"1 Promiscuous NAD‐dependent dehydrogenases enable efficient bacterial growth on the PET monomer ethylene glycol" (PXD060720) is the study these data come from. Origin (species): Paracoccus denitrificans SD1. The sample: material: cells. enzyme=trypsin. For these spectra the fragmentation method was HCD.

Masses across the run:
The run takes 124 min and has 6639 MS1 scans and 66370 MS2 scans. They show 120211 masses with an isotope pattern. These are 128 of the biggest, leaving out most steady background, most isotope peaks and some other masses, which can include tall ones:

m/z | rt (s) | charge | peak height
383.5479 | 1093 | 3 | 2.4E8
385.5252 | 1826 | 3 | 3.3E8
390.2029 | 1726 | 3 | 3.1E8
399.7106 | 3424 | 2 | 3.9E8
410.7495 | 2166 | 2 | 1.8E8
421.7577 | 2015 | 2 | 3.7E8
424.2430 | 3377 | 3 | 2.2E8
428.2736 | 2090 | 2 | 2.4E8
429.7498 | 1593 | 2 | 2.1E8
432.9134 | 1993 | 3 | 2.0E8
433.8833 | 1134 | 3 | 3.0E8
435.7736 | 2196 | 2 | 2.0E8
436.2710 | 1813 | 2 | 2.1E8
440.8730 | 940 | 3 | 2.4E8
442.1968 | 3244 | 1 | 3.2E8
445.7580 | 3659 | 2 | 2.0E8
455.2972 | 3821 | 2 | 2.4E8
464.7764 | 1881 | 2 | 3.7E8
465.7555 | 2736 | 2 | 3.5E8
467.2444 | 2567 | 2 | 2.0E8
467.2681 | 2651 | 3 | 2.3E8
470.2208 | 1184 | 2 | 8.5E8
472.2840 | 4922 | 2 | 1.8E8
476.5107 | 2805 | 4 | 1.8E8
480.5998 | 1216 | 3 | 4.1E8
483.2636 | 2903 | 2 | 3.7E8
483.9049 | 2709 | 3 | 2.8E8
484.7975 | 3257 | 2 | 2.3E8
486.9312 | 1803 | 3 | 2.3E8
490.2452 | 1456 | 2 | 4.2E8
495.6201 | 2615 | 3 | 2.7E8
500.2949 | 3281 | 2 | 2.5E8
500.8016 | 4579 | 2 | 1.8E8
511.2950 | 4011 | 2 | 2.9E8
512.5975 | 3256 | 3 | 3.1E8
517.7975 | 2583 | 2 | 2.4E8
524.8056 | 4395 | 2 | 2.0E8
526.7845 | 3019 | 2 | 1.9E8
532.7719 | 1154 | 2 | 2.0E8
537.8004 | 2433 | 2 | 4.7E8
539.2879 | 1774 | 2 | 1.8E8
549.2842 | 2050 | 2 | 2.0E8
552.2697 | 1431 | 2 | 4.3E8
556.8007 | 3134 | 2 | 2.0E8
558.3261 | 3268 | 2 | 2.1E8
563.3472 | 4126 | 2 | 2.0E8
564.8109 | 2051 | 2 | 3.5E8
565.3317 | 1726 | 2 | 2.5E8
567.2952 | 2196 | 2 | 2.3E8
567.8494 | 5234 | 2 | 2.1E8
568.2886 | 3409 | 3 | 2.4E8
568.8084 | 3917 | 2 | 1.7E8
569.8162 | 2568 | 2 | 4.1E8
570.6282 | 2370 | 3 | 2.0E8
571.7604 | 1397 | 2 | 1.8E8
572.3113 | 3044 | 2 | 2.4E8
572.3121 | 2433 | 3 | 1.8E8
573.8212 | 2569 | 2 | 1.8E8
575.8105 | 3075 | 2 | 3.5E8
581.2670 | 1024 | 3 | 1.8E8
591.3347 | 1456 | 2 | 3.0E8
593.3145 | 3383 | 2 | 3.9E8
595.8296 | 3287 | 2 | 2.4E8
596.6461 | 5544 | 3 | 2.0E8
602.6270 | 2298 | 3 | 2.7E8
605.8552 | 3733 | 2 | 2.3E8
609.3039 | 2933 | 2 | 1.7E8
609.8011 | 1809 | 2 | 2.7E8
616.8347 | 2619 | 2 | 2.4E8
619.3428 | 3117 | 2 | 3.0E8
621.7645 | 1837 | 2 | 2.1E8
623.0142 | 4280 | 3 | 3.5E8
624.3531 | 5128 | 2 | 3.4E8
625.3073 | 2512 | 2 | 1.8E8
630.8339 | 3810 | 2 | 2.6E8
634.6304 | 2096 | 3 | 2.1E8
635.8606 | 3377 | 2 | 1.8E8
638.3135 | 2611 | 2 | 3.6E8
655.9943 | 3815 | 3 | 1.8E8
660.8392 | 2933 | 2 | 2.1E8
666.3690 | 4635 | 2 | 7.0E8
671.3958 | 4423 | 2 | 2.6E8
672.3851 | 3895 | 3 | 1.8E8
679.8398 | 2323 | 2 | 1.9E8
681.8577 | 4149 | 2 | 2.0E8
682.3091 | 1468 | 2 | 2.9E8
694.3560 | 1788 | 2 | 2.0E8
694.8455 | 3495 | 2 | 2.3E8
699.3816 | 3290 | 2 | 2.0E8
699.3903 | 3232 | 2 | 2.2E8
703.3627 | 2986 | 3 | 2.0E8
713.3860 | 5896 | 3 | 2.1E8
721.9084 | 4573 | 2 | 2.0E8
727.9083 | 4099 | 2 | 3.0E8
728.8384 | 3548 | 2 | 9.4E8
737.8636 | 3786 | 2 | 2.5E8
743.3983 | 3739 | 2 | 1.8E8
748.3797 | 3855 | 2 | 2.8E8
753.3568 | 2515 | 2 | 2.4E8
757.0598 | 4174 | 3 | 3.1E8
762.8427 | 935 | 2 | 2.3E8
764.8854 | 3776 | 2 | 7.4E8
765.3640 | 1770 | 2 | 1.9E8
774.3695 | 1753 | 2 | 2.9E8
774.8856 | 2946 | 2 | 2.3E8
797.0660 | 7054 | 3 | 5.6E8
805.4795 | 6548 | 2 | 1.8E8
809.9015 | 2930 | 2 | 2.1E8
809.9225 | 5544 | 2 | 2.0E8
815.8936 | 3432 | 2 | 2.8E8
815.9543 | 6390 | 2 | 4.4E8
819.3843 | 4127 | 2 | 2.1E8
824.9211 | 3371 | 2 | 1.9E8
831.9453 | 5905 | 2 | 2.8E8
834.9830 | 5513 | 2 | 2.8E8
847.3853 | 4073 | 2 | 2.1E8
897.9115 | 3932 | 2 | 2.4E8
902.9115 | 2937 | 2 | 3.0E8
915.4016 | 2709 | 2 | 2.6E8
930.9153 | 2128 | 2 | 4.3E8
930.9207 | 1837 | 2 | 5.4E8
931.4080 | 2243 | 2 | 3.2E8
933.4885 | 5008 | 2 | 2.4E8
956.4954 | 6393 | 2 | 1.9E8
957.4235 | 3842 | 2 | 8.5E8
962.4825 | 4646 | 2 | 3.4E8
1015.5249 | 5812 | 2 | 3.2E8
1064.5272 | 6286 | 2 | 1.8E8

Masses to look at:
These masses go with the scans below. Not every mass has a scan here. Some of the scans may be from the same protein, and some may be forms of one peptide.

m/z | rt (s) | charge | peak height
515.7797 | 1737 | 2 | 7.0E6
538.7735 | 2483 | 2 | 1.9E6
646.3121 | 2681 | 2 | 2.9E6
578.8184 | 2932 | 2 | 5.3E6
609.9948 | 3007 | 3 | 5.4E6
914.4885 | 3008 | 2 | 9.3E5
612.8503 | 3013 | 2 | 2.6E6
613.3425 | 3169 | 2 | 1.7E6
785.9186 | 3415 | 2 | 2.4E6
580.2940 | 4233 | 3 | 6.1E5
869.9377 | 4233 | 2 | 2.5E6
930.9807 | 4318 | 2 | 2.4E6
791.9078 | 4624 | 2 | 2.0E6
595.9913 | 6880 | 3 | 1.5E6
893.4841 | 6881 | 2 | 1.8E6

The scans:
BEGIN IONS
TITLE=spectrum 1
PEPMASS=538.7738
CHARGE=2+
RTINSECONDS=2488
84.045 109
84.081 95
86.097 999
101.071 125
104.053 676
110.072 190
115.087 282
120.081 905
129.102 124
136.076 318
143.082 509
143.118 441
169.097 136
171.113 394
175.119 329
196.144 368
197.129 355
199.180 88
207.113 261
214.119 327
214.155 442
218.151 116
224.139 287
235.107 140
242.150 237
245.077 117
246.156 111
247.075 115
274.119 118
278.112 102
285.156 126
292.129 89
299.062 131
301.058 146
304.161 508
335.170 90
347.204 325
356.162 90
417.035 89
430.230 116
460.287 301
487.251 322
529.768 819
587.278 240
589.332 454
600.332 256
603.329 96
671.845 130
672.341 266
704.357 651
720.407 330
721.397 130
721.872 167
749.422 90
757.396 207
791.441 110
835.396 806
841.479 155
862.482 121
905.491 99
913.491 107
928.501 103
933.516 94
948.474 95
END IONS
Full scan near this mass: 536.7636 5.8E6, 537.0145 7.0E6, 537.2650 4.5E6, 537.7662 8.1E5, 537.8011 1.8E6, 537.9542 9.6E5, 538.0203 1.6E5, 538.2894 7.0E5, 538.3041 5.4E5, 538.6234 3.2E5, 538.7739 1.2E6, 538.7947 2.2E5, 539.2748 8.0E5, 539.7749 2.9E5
Shortlist:
- QLMDEITAR (confident, 99%)
Peaks accounted for: 175.119 y1; 246.156 y2; 347.204 y3; 460.287 y4; 589.332 y5; 704.357 y6; 835.396 y7; 948.474 y8; 242.150 b2; 224.139 b2-H2O; 356.162 b3-NH3; 101.071 a1; 214.155 a2; 529.768 prec-H2O(2+); 245.077 internal DE; 247.075 internal MD; 84.045 imm(E-H2O); 86.097 imm(L/I); 104.053 imm(M)
Apparently also in the isolation window: FSGAILGPDAK, charge 2, m/z 538.29; its peaks: 218.151 y2; 235.107 b2; 292.129 b3; 430.230 y4; 487.251 y5; 600.332 y6; 841.479 y9

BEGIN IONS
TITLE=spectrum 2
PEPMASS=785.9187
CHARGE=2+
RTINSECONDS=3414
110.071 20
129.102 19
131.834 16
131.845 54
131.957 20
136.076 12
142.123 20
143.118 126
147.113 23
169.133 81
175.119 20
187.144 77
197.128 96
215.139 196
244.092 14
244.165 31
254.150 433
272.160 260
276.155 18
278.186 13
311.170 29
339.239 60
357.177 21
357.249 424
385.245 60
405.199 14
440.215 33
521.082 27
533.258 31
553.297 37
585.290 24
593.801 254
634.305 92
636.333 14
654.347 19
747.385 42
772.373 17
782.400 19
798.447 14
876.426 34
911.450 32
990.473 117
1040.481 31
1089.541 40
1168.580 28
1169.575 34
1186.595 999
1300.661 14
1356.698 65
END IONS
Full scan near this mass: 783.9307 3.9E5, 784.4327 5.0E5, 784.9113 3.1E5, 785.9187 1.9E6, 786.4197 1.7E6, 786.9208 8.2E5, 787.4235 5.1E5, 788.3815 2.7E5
Shortlist:
- LTGIPVNELTQEEK (confident, 99%)
Peaks accounted for: 147.113 y1; 276.155 y2; 405.199 y3; 533.258 y4; 634.305 y5; 747.385 y6; 876.426 y7; 990.473 y8; 1089.541 y9; 1186.595 y10; 593.801 y10(2+); 1356.698 y12; 215.139 b2; 272.160 b3; 385.245 b4; 129.102 y1-H2O; 1168.580 y10-H2O; 1169.575 y10-NH3; 585.290 y10-NH3(2+); 197.128 b2-H2O; 254.150 b3-H2O; 187.144 a2; 244.165 a3; 357.249 a4; 244.092 internal NE; 311.170 internal PVN; 357.177 internal NEL; 440.215 internal PVNE; 553.297 internal PVNEL; 654.347 internal PVNELT

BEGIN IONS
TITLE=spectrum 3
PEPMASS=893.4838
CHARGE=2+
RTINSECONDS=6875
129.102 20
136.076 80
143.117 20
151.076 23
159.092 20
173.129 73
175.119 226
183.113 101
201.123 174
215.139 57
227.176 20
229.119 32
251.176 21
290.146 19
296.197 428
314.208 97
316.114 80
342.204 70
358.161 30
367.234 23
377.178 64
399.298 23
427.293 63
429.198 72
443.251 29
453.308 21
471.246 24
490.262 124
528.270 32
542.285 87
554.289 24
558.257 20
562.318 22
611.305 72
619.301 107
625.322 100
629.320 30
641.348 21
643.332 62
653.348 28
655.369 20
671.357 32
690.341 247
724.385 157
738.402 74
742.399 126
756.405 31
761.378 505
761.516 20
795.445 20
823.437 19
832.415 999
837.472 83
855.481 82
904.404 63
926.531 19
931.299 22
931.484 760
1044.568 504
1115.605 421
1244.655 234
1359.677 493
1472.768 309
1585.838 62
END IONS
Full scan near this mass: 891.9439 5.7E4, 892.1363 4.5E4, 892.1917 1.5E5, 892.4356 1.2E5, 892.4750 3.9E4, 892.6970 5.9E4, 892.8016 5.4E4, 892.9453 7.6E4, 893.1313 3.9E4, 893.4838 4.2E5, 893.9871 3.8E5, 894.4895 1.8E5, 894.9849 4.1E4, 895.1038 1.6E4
Shortlist:
- VTILDEALVAAAELSDR (confident, 99%)
Peaks accounted for: 175.119 y1; 290.146 y2; 377.178 y3; 490.262 y4; 619.301 y5; 690.341 y6; 761.378 y7; 832.415 y8; 931.484 y9; 1044.568 y10; 1115.605 y11; 1244.655 y12; 1359.677 y13; 1472.768 y14; 1585.838 y15; 201.123 b2; 314.208 b3; 427.293 b4; 671.357 b6; 742.399 b7; 855.481 b8; 183.113 b2-H2O; 296.197 b3-H2O; 653.348 b6-H2O; 724.385 b7-H2O; 837.472 b8-H2O; 173.129 a2; 399.298 a4; 215.139 internal TI; 227.176 internal IL; 229.119 internal LD; 316.114 internal DEA; 342.204 internal ILD; 358.161 internal LDE; 429.198 internal LDEA; 443.251 internal TILD; 471.246 internal ILDE

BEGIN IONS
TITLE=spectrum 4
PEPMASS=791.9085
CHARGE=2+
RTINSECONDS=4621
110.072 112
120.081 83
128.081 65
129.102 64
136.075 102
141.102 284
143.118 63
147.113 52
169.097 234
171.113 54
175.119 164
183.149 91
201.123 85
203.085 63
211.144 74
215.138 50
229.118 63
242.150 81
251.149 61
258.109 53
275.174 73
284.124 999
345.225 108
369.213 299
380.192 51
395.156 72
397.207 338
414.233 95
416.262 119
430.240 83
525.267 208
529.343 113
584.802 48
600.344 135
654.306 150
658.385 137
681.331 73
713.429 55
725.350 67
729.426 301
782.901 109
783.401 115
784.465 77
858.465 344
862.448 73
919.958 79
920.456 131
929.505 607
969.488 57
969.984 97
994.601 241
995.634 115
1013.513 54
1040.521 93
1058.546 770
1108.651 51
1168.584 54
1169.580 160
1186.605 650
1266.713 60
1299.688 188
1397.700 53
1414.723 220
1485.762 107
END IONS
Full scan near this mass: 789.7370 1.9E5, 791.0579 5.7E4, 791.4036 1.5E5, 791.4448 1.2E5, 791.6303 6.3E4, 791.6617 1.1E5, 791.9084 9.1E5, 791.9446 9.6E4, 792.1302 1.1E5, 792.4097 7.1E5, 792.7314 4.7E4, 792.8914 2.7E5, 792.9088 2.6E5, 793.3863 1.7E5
Shortlist:
- PADLQEAEAEIAGLR (confident, 99%)
Peaks accounted for: 175.119 y1; 345.225 y3; 416.262 y4; 529.343 y5; 658.385 y6; 729.426 y7; 858.465 y8; 929.505 y9; 1058.546 y10; 1186.605 y11; 1299.688 y12; 1414.723 y13; 1485.762 y14; 169.097 b2; 284.124 b3; 397.207 b4; 525.267 b5; 654.306 b6; 725.350 b7; 1168.584 y11-H2O; 1169.580 y11-NH3; 584.802 y11-H2O(2+); 1397.700 y13-NH3; 141.102 a2; 369.213 a4; 782.901 prec-H2O(2+); 783.401 prec-NH3(2+); 143.118 internal GL-CO; 171.113 internal GL; 201.123 internal DL-CO; 229.118 internal DL; 242.150 internal LQ; 258.109 internal QE

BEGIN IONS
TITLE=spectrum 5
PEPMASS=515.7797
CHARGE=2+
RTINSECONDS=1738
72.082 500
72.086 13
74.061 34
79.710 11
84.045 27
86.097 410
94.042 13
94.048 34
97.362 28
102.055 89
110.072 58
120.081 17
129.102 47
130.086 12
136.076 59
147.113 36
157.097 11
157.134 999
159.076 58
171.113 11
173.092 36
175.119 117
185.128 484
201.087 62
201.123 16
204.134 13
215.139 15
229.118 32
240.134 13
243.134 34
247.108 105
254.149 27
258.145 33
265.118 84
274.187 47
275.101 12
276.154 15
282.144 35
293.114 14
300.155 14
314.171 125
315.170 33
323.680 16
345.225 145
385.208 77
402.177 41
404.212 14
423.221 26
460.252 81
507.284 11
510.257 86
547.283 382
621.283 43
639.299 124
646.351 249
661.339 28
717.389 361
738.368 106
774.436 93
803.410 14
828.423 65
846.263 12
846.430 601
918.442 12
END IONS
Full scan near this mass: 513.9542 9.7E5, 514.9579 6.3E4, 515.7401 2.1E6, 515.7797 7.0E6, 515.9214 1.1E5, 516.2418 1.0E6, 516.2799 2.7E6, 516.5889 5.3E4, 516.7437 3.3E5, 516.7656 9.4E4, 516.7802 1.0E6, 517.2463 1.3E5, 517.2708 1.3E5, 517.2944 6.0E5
Shortlist:
- AIEAVSDAVR (confident, 99%)
Peaks accounted for: 175.119 y1; 274.187 y2; 345.225 y3; 460.252 y4; 547.283 y5; 646.351 y6; 323.680 y6(2+); 717.389 y7; 846.430 y8; 185.128 b2; 314.171 b3; 385.208 b4; 315.170 y6-NH3(2+); 828.423 y8-H2O; 157.134 a2; 171.113 internal AV; 173.092 internal EA-CO; 201.087 internal EA; 215.139 internal IE-CO; 240.134 internal AVS-H2O; 243.134 internal IE; 258.145 internal AVS; 282.144 internal EAV-H2O; 300.155 internal EAV; 72.082 imm(V); 84.045 imm(E-H2O); 86.097 imm(L/I); 102.055 imm(E)

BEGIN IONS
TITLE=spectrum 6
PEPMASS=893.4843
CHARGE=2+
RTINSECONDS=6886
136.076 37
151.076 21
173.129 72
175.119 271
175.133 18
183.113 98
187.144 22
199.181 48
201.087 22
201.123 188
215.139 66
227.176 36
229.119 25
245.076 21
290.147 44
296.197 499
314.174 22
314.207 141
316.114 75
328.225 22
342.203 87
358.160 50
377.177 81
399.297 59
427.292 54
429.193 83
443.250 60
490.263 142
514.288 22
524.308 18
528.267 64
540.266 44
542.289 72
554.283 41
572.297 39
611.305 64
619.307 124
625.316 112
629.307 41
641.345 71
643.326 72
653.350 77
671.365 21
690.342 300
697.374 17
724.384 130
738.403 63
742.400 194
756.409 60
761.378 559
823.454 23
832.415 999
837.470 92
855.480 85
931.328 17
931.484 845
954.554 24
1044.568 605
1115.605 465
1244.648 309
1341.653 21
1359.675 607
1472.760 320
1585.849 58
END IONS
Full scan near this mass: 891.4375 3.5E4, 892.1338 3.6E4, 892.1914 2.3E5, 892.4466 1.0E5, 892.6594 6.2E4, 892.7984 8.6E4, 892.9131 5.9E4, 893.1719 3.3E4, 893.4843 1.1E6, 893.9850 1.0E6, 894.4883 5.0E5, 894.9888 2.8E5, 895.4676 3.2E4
Same precursor as scan 3 and at about the same time. Recurring here: scan 3's y8, y9, y10, y11, y12, y13, y14 and y15.
Shortlist:
- VTILDEALVAAAELSDR (confident, 99%)
Peaks accounted for: 175.119 y1; 290.147 y2; 377.177 y3; 490.263 y4; 619.307 y5; 690.342 y6; 761.378 y7; 832.415 y8; 931.484 y9; 1044.568 y10; 1115.605 y11; 1244.648 y12; 1359.675 y13; 1472.760 y14; 1585.849 y15; 201.123 b2; 314.207 b3; 427.292 b4; 671.365 b6; 742.400 b7; 855.480 b8; 954.554 b9; 1341.653 y13-H2O; 183.113 b2-H2O; 296.197 b3-H2O; 524.308 b5-H2O; 653.350 b6-H2O; 724.384 b7-H2O; 837.470 b8-H2O; 173.129 a2; 399.297 a4; 187.144 internal TI-CO; 199.181 internal IL-CO; 201.087 internal EA; 215.139 internal TI; 227.176 internal IL; 229.119 internal LD; 245.076 internal DE; 314.174 internal EAL; 316.114 internal DEA; 328.225 internal TIL; 342.203 internal ILD; 358.160 internal LDE; 443.250 internal TILD

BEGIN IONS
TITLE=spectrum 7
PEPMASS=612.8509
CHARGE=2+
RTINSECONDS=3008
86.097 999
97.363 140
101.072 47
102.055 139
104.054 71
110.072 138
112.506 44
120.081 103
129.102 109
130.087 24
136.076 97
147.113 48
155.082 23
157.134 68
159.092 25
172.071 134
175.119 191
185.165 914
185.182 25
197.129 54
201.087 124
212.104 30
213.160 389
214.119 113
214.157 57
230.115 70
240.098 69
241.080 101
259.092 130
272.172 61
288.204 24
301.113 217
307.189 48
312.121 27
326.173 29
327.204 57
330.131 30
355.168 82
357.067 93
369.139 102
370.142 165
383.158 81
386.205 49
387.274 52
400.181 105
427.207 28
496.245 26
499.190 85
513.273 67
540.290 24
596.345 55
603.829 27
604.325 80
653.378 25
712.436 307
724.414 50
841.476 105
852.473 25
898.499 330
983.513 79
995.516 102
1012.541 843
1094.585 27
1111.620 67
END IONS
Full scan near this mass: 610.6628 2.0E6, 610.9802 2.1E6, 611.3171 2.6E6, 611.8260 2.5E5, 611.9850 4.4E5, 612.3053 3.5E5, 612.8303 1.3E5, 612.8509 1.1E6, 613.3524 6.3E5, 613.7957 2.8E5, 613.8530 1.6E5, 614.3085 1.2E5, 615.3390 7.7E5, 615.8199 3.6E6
Shortlist:
- IVNGEVPEVLR (confident, 99%)
Peaks accounted for: 175.119 y1; 288.204 y2; 387.274 y3; 307.189 y5(2+); 712.436 y6; 841.476 y7; 898.499 y8; 1012.541 y9; 1111.620 y10; 213.160 b2; 327.204 b3; 513.273 b5; 596.345 y5-NH3; 995.516 y9-NH3; 1094.585 y10-NH3; 496.245 b5-NH3; 185.165 a2; 172.071 internal NG; 197.129 internal VP; 214.119 internal VN; 301.113 internal NGE; 326.173 internal EVP; 400.181 internal VNGE; 86.097 imm(L/I); 102.055 imm(E)

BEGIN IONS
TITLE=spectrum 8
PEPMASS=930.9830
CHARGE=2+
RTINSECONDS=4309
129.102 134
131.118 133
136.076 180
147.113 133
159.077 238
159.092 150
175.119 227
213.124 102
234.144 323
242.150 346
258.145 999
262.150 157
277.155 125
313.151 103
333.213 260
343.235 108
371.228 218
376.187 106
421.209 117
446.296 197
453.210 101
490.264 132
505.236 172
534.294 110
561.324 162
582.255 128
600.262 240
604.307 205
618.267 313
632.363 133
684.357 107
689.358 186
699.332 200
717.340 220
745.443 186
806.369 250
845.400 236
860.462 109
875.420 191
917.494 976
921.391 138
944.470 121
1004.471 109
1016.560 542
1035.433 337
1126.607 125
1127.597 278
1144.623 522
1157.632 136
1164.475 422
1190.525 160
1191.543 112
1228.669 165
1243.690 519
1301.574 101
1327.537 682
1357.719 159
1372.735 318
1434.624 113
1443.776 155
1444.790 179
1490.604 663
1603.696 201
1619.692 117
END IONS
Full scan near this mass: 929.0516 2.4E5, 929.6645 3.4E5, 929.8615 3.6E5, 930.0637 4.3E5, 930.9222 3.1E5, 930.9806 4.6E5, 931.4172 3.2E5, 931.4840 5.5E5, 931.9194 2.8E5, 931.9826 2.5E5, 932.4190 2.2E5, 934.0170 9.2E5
Shortlist:
- VGSSSAEVQVGDIADIVSK (confident, 99%)
Peaks accounted for: 147.113 y1; 234.144 y2; 333.213 y3; 446.296 y4; 561.324 y5; 632.363 y6; 745.443 y7; 860.462 y8; 917.494 y9; 1016.560 y10; 1144.623 y11; 1243.690 y12; 1372.735 y13; 1443.776 y14; 618.267 b7; 717.340 b8; 845.400 b9; 944.470 b10; 1126.607 y11-H2O; 1127.597 y11-NH3; 313.151 b4-H2O; 600.262 b7-H2O; 699.332 b8-H2O; 129.102 a2; 159.077 internal SA; 1444.790 y14 iso1

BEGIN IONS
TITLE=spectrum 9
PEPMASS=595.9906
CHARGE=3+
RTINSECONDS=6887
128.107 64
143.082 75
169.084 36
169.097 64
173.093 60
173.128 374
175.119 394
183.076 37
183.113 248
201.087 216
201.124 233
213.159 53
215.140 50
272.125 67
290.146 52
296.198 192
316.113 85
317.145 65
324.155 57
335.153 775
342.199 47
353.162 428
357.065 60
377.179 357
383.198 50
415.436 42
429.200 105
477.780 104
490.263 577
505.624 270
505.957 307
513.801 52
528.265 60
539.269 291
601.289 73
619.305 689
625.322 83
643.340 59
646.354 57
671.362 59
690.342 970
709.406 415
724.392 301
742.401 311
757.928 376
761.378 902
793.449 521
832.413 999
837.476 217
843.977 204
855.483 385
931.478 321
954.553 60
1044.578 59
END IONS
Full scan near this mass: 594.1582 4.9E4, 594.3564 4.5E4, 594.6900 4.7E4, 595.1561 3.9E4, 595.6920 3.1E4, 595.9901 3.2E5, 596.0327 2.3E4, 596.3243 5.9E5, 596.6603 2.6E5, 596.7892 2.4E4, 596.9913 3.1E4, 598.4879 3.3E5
The same neutral mass as scan 3, in a different charge state and at about the same time. Recurring here: scan 3's y3, y4, y5, y6, y7, y8, y9 and y10.
Shortlist:
- VTILDEALVAAAELSDR (confident, 99%)
Peaks accounted for: 175.119 y1; 290.146 y2; 377.179 y3; 490.263 y4; 619.305 y5; 690.342 y6; 761.378 y7; 832.413 y8; 931.478 y9; 1044.578 y10; 201.124 b2; 671.362 b6; 742.401 b7; 855.483 b8; 954.553 b9; 601.289 y5-H2O; 183.113 b2-H2O; 296.198 b3-H2O; 724.392 b7-H2O; 837.476 b8-H2O; 173.128 a2; 143.082 internal AA; 173.093 internal EA-CO; 183.076 internal EA-H2O; 201.087 internal EA; 213.159 internal LV; 215.140 internal TI; 272.125 internal AAE; 316.113 internal DEA; 429.200 internal LDEA

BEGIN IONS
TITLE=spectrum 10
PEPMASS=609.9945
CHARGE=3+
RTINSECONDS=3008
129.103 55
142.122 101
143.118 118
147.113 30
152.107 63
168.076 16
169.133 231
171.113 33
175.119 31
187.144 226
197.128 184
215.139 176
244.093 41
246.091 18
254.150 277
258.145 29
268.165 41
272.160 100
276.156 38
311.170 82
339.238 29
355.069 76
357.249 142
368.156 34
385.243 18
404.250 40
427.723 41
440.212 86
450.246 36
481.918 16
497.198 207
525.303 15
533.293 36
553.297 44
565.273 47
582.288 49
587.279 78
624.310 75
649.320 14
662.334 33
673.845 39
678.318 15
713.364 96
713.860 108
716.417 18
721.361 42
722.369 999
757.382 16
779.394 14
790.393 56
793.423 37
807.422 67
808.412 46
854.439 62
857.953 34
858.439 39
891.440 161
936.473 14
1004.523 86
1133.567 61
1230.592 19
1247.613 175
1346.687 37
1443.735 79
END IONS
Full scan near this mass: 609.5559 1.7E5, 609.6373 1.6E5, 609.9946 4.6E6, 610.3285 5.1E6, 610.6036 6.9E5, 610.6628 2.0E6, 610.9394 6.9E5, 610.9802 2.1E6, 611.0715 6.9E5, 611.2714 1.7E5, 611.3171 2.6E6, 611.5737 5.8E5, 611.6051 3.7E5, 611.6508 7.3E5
Against scan 2, this peptide measures about 257.14 Da heavier. The peaks in common include scan 2's b2, b3, b4, y1 and y2. Moved by the same mass: that scan's y3 to 662.334 (y5 here), y4 to 790.393 (y6 here), y5 to 891.440 (y7 here), y6 to 1004.523 (y8 here), y7 to 1133.567 (y9 here).
Shortlist:
- LTGIPVNELTQEEKEK (confident, 99%)
Peaks accounted for: 147.113 y1; 276.156 y2; 404.250 y3; 533.293 y4; 662.334 y5; 790.393 y6; 891.440 y7; 1004.523 y8; 1133.567 y9; 1247.613 y10; 624.310 y10(2+); 1346.687 y11; 673.845 y11(2+); 1443.735 y12; 722.369 y12(2+); 807.422 y14(2+); 857.953 y15(2+); 215.139 b2; 272.160 b3; 385.243 b4; 129.103 y1-H2O; 258.145 y2-H2O; 1230.592 y10-NH3; 713.364 y12-H2O(2+); 713.860 y12-NH3(2+); 197.128 b2-H2O; 254.150 b3-H2O; 187.144 a2; 357.249 a4; 143.118 internal GI-CO; 171.113 internal GI; 244.093 internal NE; 268.165 internal GIP; 311.170 internal PVN; 440.212 internal PVNE; 553.297 internal PVNEL
Apparently also in the isolation window: IHVNLTDPSPGLPEGER, charge 3, m/z 610.98; its peaks: 175.119 y1; 587.279 y5; 757.382 y7; 793.423 b7; 854.439 y8

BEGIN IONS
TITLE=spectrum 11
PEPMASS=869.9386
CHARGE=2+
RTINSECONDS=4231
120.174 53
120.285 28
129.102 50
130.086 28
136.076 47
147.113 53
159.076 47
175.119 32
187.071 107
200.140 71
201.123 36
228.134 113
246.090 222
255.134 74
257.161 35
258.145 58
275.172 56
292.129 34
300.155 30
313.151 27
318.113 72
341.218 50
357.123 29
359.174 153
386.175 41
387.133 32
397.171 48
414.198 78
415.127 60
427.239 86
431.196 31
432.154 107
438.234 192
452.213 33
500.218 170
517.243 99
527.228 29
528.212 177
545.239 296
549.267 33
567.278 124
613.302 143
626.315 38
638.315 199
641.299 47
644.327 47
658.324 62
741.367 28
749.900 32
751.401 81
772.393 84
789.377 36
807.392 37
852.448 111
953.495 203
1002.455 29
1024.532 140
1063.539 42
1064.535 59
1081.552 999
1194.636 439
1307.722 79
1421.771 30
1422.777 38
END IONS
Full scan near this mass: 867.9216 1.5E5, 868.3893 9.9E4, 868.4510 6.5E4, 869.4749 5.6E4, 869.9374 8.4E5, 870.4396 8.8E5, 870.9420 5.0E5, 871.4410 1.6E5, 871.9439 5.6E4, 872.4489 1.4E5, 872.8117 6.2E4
Shortlist:
- GEMNLIGATTLAEYQK (confident, 99%)
Peaks accounted for: 147.113 y1; 275.172 y2; 438.234 y3; 567.278 y4; 638.315 y5; 751.401 y6; 852.448 y7; 953.495 y8; 1024.532 y9; 1081.552 y10; 1194.636 y11; 1307.722 y12; 1421.771 y13; 187.071 b2; 318.113 b3; 432.154 b4; 545.239 b5; 658.324 b6; 129.102 y1-H2O; 130.086 y1-NH3; 257.161 y2-H2O; 258.145 y2-NH3; 549.267 y4-H2O; 1063.539 y10-H2O; 1064.535 y10-NH3; 415.127 b4-NH3; 527.228 b5-H2O; 528.212 b5-NH3; 641.299 b6-NH3; 159.076 a2; 517.243 a5; 200.140 internal NL-CO; 228.134 internal NL; 246.090 internal MN; 292.129 internal YQ; 341.218 internal NLI; 359.174 internal MNL; 136.076 imm(Y); 1422.777 y13 iso1

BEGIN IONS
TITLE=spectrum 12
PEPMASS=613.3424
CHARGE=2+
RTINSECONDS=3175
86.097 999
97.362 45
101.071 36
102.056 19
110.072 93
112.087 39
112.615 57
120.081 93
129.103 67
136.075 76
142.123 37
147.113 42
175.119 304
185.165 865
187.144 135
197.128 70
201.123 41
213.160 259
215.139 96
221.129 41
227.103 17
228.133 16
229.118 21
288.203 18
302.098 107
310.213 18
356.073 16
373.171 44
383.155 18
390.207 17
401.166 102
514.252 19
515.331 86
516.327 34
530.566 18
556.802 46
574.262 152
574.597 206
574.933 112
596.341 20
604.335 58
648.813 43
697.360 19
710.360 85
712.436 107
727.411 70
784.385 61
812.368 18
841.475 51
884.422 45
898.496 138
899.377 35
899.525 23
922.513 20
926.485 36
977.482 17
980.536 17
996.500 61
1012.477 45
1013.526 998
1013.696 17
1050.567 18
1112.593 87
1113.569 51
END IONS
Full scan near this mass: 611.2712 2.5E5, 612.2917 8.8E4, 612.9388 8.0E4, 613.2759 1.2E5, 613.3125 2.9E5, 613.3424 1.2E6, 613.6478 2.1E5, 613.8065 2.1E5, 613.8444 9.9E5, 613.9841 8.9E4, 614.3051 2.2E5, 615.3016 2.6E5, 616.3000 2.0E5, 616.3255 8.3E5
Compared with scan 7, the neutral mass is about 0.98 Da heavier. Recurring here: that scan's b2, y1, y2, y6, y7 and y8. Moved by the same mass: that scan's b5 to 514.252, y9 to 1013.526, y10 to 1112.593.
Shortlist:
- IVN[+0.9840]GEVPEVLR (confident, 99%)
Peaks accounted for: 175.119 y1; 288.203 y2; 712.436 y6; 841.475 y7; 898.496 y8; 1013.526 y9; 1112.593 y10; 556.802 y10(2+); 213.160 b2; 514.252 b5; 596.341 y5-NH3; 996.500 y9-NH3; 185.165 a2; 604.335 prec-H2O(2+); 197.128 internal VP; 201.123 internal EV-CO; 227.103 internal PE; 229.118 internal EV; 302.098 internal N[+0.9840]GE; 401.166 internal VN[+0.9840]GE; 86.097 imm(L/I); 102.056 imm(E); 112.087 imm(R-NH3)

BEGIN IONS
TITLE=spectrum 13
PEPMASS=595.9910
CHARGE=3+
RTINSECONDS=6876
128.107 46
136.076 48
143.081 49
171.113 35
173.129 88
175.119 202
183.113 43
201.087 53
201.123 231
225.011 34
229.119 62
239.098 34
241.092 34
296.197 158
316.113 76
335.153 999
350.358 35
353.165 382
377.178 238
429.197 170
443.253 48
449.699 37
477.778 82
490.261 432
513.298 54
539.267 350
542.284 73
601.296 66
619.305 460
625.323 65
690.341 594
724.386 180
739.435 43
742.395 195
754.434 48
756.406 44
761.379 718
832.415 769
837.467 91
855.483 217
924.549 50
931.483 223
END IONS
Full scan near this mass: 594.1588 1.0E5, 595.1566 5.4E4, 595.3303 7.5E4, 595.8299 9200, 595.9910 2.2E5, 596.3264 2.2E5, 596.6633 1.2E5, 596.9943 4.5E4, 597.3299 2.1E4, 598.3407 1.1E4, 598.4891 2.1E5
Same precursor as scan 9 and at about the same time. Shared peaks include scan 9's y1, y3, y4, y5, y6, y7, y8 and y9.
Shortlist:
- VTILDEALVAAAELSDR (confident, 99%)
Peaks accounted for: 175.119 y1; 377.178 y3; 490.261 y4; 619.305 y5; 690.341 y6; 761.379 y7; 832.415 y8; 931.483 y9; 201.123 b2; 742.395 b7; 855.483 b8; 601.296 y5-H2O; 183.113 b2-H2O; 296.197 b3-H2O; 724.386 b7-H2O; 837.467 b8-H2O; 173.129 a2; 143.081 internal AA; 171.113 internal VA; 201.087 internal EA; 229.119 internal LD; 316.113 internal DEA; 429.197 internal LDEA; 443.253 internal TILD

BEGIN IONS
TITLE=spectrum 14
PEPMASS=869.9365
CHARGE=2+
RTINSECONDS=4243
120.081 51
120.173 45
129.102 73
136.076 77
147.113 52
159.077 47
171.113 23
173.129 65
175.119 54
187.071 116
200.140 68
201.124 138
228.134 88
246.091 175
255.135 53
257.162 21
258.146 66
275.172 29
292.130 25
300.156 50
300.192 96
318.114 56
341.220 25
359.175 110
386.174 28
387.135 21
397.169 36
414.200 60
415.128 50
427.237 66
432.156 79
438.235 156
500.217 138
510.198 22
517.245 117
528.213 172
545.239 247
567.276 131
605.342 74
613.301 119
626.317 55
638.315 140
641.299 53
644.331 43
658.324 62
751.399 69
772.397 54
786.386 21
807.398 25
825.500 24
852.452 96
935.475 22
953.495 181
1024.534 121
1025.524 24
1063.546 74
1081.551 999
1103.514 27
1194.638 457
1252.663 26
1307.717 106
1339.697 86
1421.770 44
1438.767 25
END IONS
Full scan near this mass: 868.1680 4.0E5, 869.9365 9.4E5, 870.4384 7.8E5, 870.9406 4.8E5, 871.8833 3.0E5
Same precursor as scan 11 and at about the same time. Recurring here: that scan's y6, y7, y8, y9, y10, y11, y12 and y13.
Shortlist:
- GEMNLIGATTLAEYQK (confident, 99%)
Peaks accounted for: 147.113 y1; 275.172 y2; 438.235 y3; 567.276 y4; 638.315 y5; 751.399 y6; 852.452 y7; 953.495 y8; 1024.534 y9; 1081.551 y10; 1194.638 y11; 1307.717 y12; 1421.770 y13; 187.071 b2; 318.114 b3; 432.156 b4; 545.239 b5; 658.324 b6; 786.386 b8; 129.102 y1-H2O; 257.162 y2-H2O; 258.146 y2-NH3; 935.475 y8-H2O; 1063.546 y10-H2O; 415.128 b4-NH3; 528.213 b5-NH3; 641.299 b6-NH3; 159.077 a2; 517.245 a5; 171.113 internal IG; 200.140 internal NL-CO; 228.134 internal NL; 246.091 internal MN; 292.130 internal YQ; 341.220 internal NLI; 359.175 internal MNL; 136.076 imm(Y)

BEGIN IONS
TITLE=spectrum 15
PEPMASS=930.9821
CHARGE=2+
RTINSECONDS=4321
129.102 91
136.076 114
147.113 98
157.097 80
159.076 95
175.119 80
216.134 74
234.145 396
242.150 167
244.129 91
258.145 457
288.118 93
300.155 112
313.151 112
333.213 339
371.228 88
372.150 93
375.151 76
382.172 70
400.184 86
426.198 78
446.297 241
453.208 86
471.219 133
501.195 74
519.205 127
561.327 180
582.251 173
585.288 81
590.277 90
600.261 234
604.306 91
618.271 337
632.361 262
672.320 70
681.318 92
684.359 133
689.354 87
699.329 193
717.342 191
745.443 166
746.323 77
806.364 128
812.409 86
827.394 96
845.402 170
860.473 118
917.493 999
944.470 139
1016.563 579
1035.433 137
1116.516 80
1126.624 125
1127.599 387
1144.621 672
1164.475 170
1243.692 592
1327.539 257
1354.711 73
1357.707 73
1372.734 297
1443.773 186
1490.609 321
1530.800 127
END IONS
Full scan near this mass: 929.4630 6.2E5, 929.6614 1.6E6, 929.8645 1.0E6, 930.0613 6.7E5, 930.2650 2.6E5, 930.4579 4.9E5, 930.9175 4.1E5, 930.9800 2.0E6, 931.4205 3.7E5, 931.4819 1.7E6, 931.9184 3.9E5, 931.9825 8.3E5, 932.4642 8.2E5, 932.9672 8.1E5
Same precursor as scan 8 and at about the same time. Shared peaks include scan 8's y7, y8, y9, y10, y11, y12, y13 and y14.
Shortlist:
- VGSSSAEVQVGDIADIVSK (confident, 99%)
Peaks accounted for: 147.113 y1; 234.145 y2; 333.213 y3; 446.297 y4; 561.327 y5; 632.361 y6; 745.443 y7; 860.473 y8; 917.493 y9; 1016.563 y10; 1144.621 y11; 1243.692 y12; 1372.734 y13; 1443.773 y14; 1530.800 y15; 157.097 b2; 244.129 b3; 618.271 b7; 717.342 b8; 845.402 b9; 944.470 b10; 1116.516 b12; 1127.599 y11-NH3; 1354.711 y13-H2O; 313.151 b4-H2O; 400.184 b5-H2O; 471.219 b6-H2O; 600.261 b7-H2O; 699.329 b8-H2O; 827.394 b9-H2O; 129.102 a2; 216.134 a3; 590.277 a7; 288.118 internal SAE; 300.155 internal AEV; 375.151 internal SSAE
Apparently also in the isolation window: TGVIYYENDSDVNESR, charge 2, m/z 930.92; its peaks: 159.076 b2; 175.119 y1; 258.145 b3; 371.228 b4; 604.306 y5; 806.364 y7; 1035.433 y9; 1164.475 y10; 1327.539 y11; 1490.609 y12

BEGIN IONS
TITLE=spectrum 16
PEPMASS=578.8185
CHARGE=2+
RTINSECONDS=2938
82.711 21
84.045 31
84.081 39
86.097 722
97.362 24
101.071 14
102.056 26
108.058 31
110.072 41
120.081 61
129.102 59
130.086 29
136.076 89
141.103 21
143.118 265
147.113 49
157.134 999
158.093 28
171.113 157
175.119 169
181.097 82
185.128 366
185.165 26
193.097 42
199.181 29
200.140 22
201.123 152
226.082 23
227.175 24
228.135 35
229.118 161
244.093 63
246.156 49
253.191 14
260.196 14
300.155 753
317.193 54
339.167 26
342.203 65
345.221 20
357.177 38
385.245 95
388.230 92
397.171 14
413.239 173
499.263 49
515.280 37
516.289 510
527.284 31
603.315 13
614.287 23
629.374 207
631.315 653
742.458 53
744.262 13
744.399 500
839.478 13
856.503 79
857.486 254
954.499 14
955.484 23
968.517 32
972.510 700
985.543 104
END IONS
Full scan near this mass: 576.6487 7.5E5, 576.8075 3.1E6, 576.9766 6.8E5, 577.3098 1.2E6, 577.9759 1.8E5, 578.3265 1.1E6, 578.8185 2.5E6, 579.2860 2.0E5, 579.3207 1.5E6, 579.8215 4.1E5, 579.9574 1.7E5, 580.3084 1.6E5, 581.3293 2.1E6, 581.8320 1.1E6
Shortlist:
- AIDLIDQAAAR (confident, 99%)
Peaks accounted for: 175.119 y1; 246.156 y2; 317.193 y3; 388.230 y4; 516.289 y5; 631.315 y6; 744.399 y7; 857.486 y8; 972.510 y9; 185.128 b2; 300.155 b3; 413.239 b4; 158.093 y1-NH3; 499.263 y5-NH3; 614.287 y6-NH3; 839.478 y8-H2O; 954.499 y9-H2O; 955.484 y9-NH3; 157.134 a2; 385.245 a4; 199.181 internal LI-CO; 201.123 internal ID-CO; 227.175 internal LI; 229.118 internal ID; 244.093 internal DQ; 342.203 internal IDL; 357.177 internal IDQ; 84.045 imm(Q-NH3); 86.097 imm(L/I); 101.071 imm(Q)

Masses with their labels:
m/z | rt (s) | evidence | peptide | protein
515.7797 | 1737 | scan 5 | AIEAVSDAVR | ATPase AAA-2 domain protein (A1B984)
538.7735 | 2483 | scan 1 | QLMDEITAR | ATPase AAA-2 domain protein (A1B984)
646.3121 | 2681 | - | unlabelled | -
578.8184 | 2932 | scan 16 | AIDLIDQAAAR | ATPase AAA-2 domain protein (A1B984)
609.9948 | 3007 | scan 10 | LTGIPVNELTQEEKEK | ATPase AAA-2 domain protein (A1B984)
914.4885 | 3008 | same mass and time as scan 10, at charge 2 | LTGIPVNELTQEEKEK | ATPase AAA-2 domain protein (A1B984)
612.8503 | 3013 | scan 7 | IVNGEVPEVLR | ATPase AAA-2 domain protein (A1B984)
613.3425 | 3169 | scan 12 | IVN[+0.9840]GEVPEVLR | ATPase AAA-2 domain protein (A1B984)
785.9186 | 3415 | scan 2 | LTGIPVNELTQEEK | ATPase AAA-2 domain protein (A1B984)
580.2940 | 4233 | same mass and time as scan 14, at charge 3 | GEMNLIGATTLAEYQK | ATPase AAA-2 domain protein (A1B984)
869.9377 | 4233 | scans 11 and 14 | GEMNLIGATTLAEYQK | ATPase AAA-2 domain protein (A1B984)
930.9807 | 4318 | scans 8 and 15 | VGSSSAEVQVGDIADIVSK | ATPase AAA-2 domain protein (A1B984)
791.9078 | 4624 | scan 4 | PADLQEAEAEIAGLR | ATPase AAA-2 domain protein (A1B984)
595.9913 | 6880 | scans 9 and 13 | VTILDEALVAAAELSDR | ATPase AAA-2 domain protein (A1B984)
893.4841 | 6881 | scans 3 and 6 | VTILDEALVAAAELSDR | ATPase AAA-2 domain protein (A1B984)

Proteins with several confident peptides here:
- Scans 1, 2, 3, 4, 5, 6, 7, 8, 9, 10, 11, 12, 13, 14, 15 and 16: 10 peptides of ATPase AAA-2 domain protein (Pden_4012, A1B984). These scans cover residues 314-324, 352-360, 399-414, 456-472, 483-493, 502-516, 556-590 and 608-617 of its 953 residues.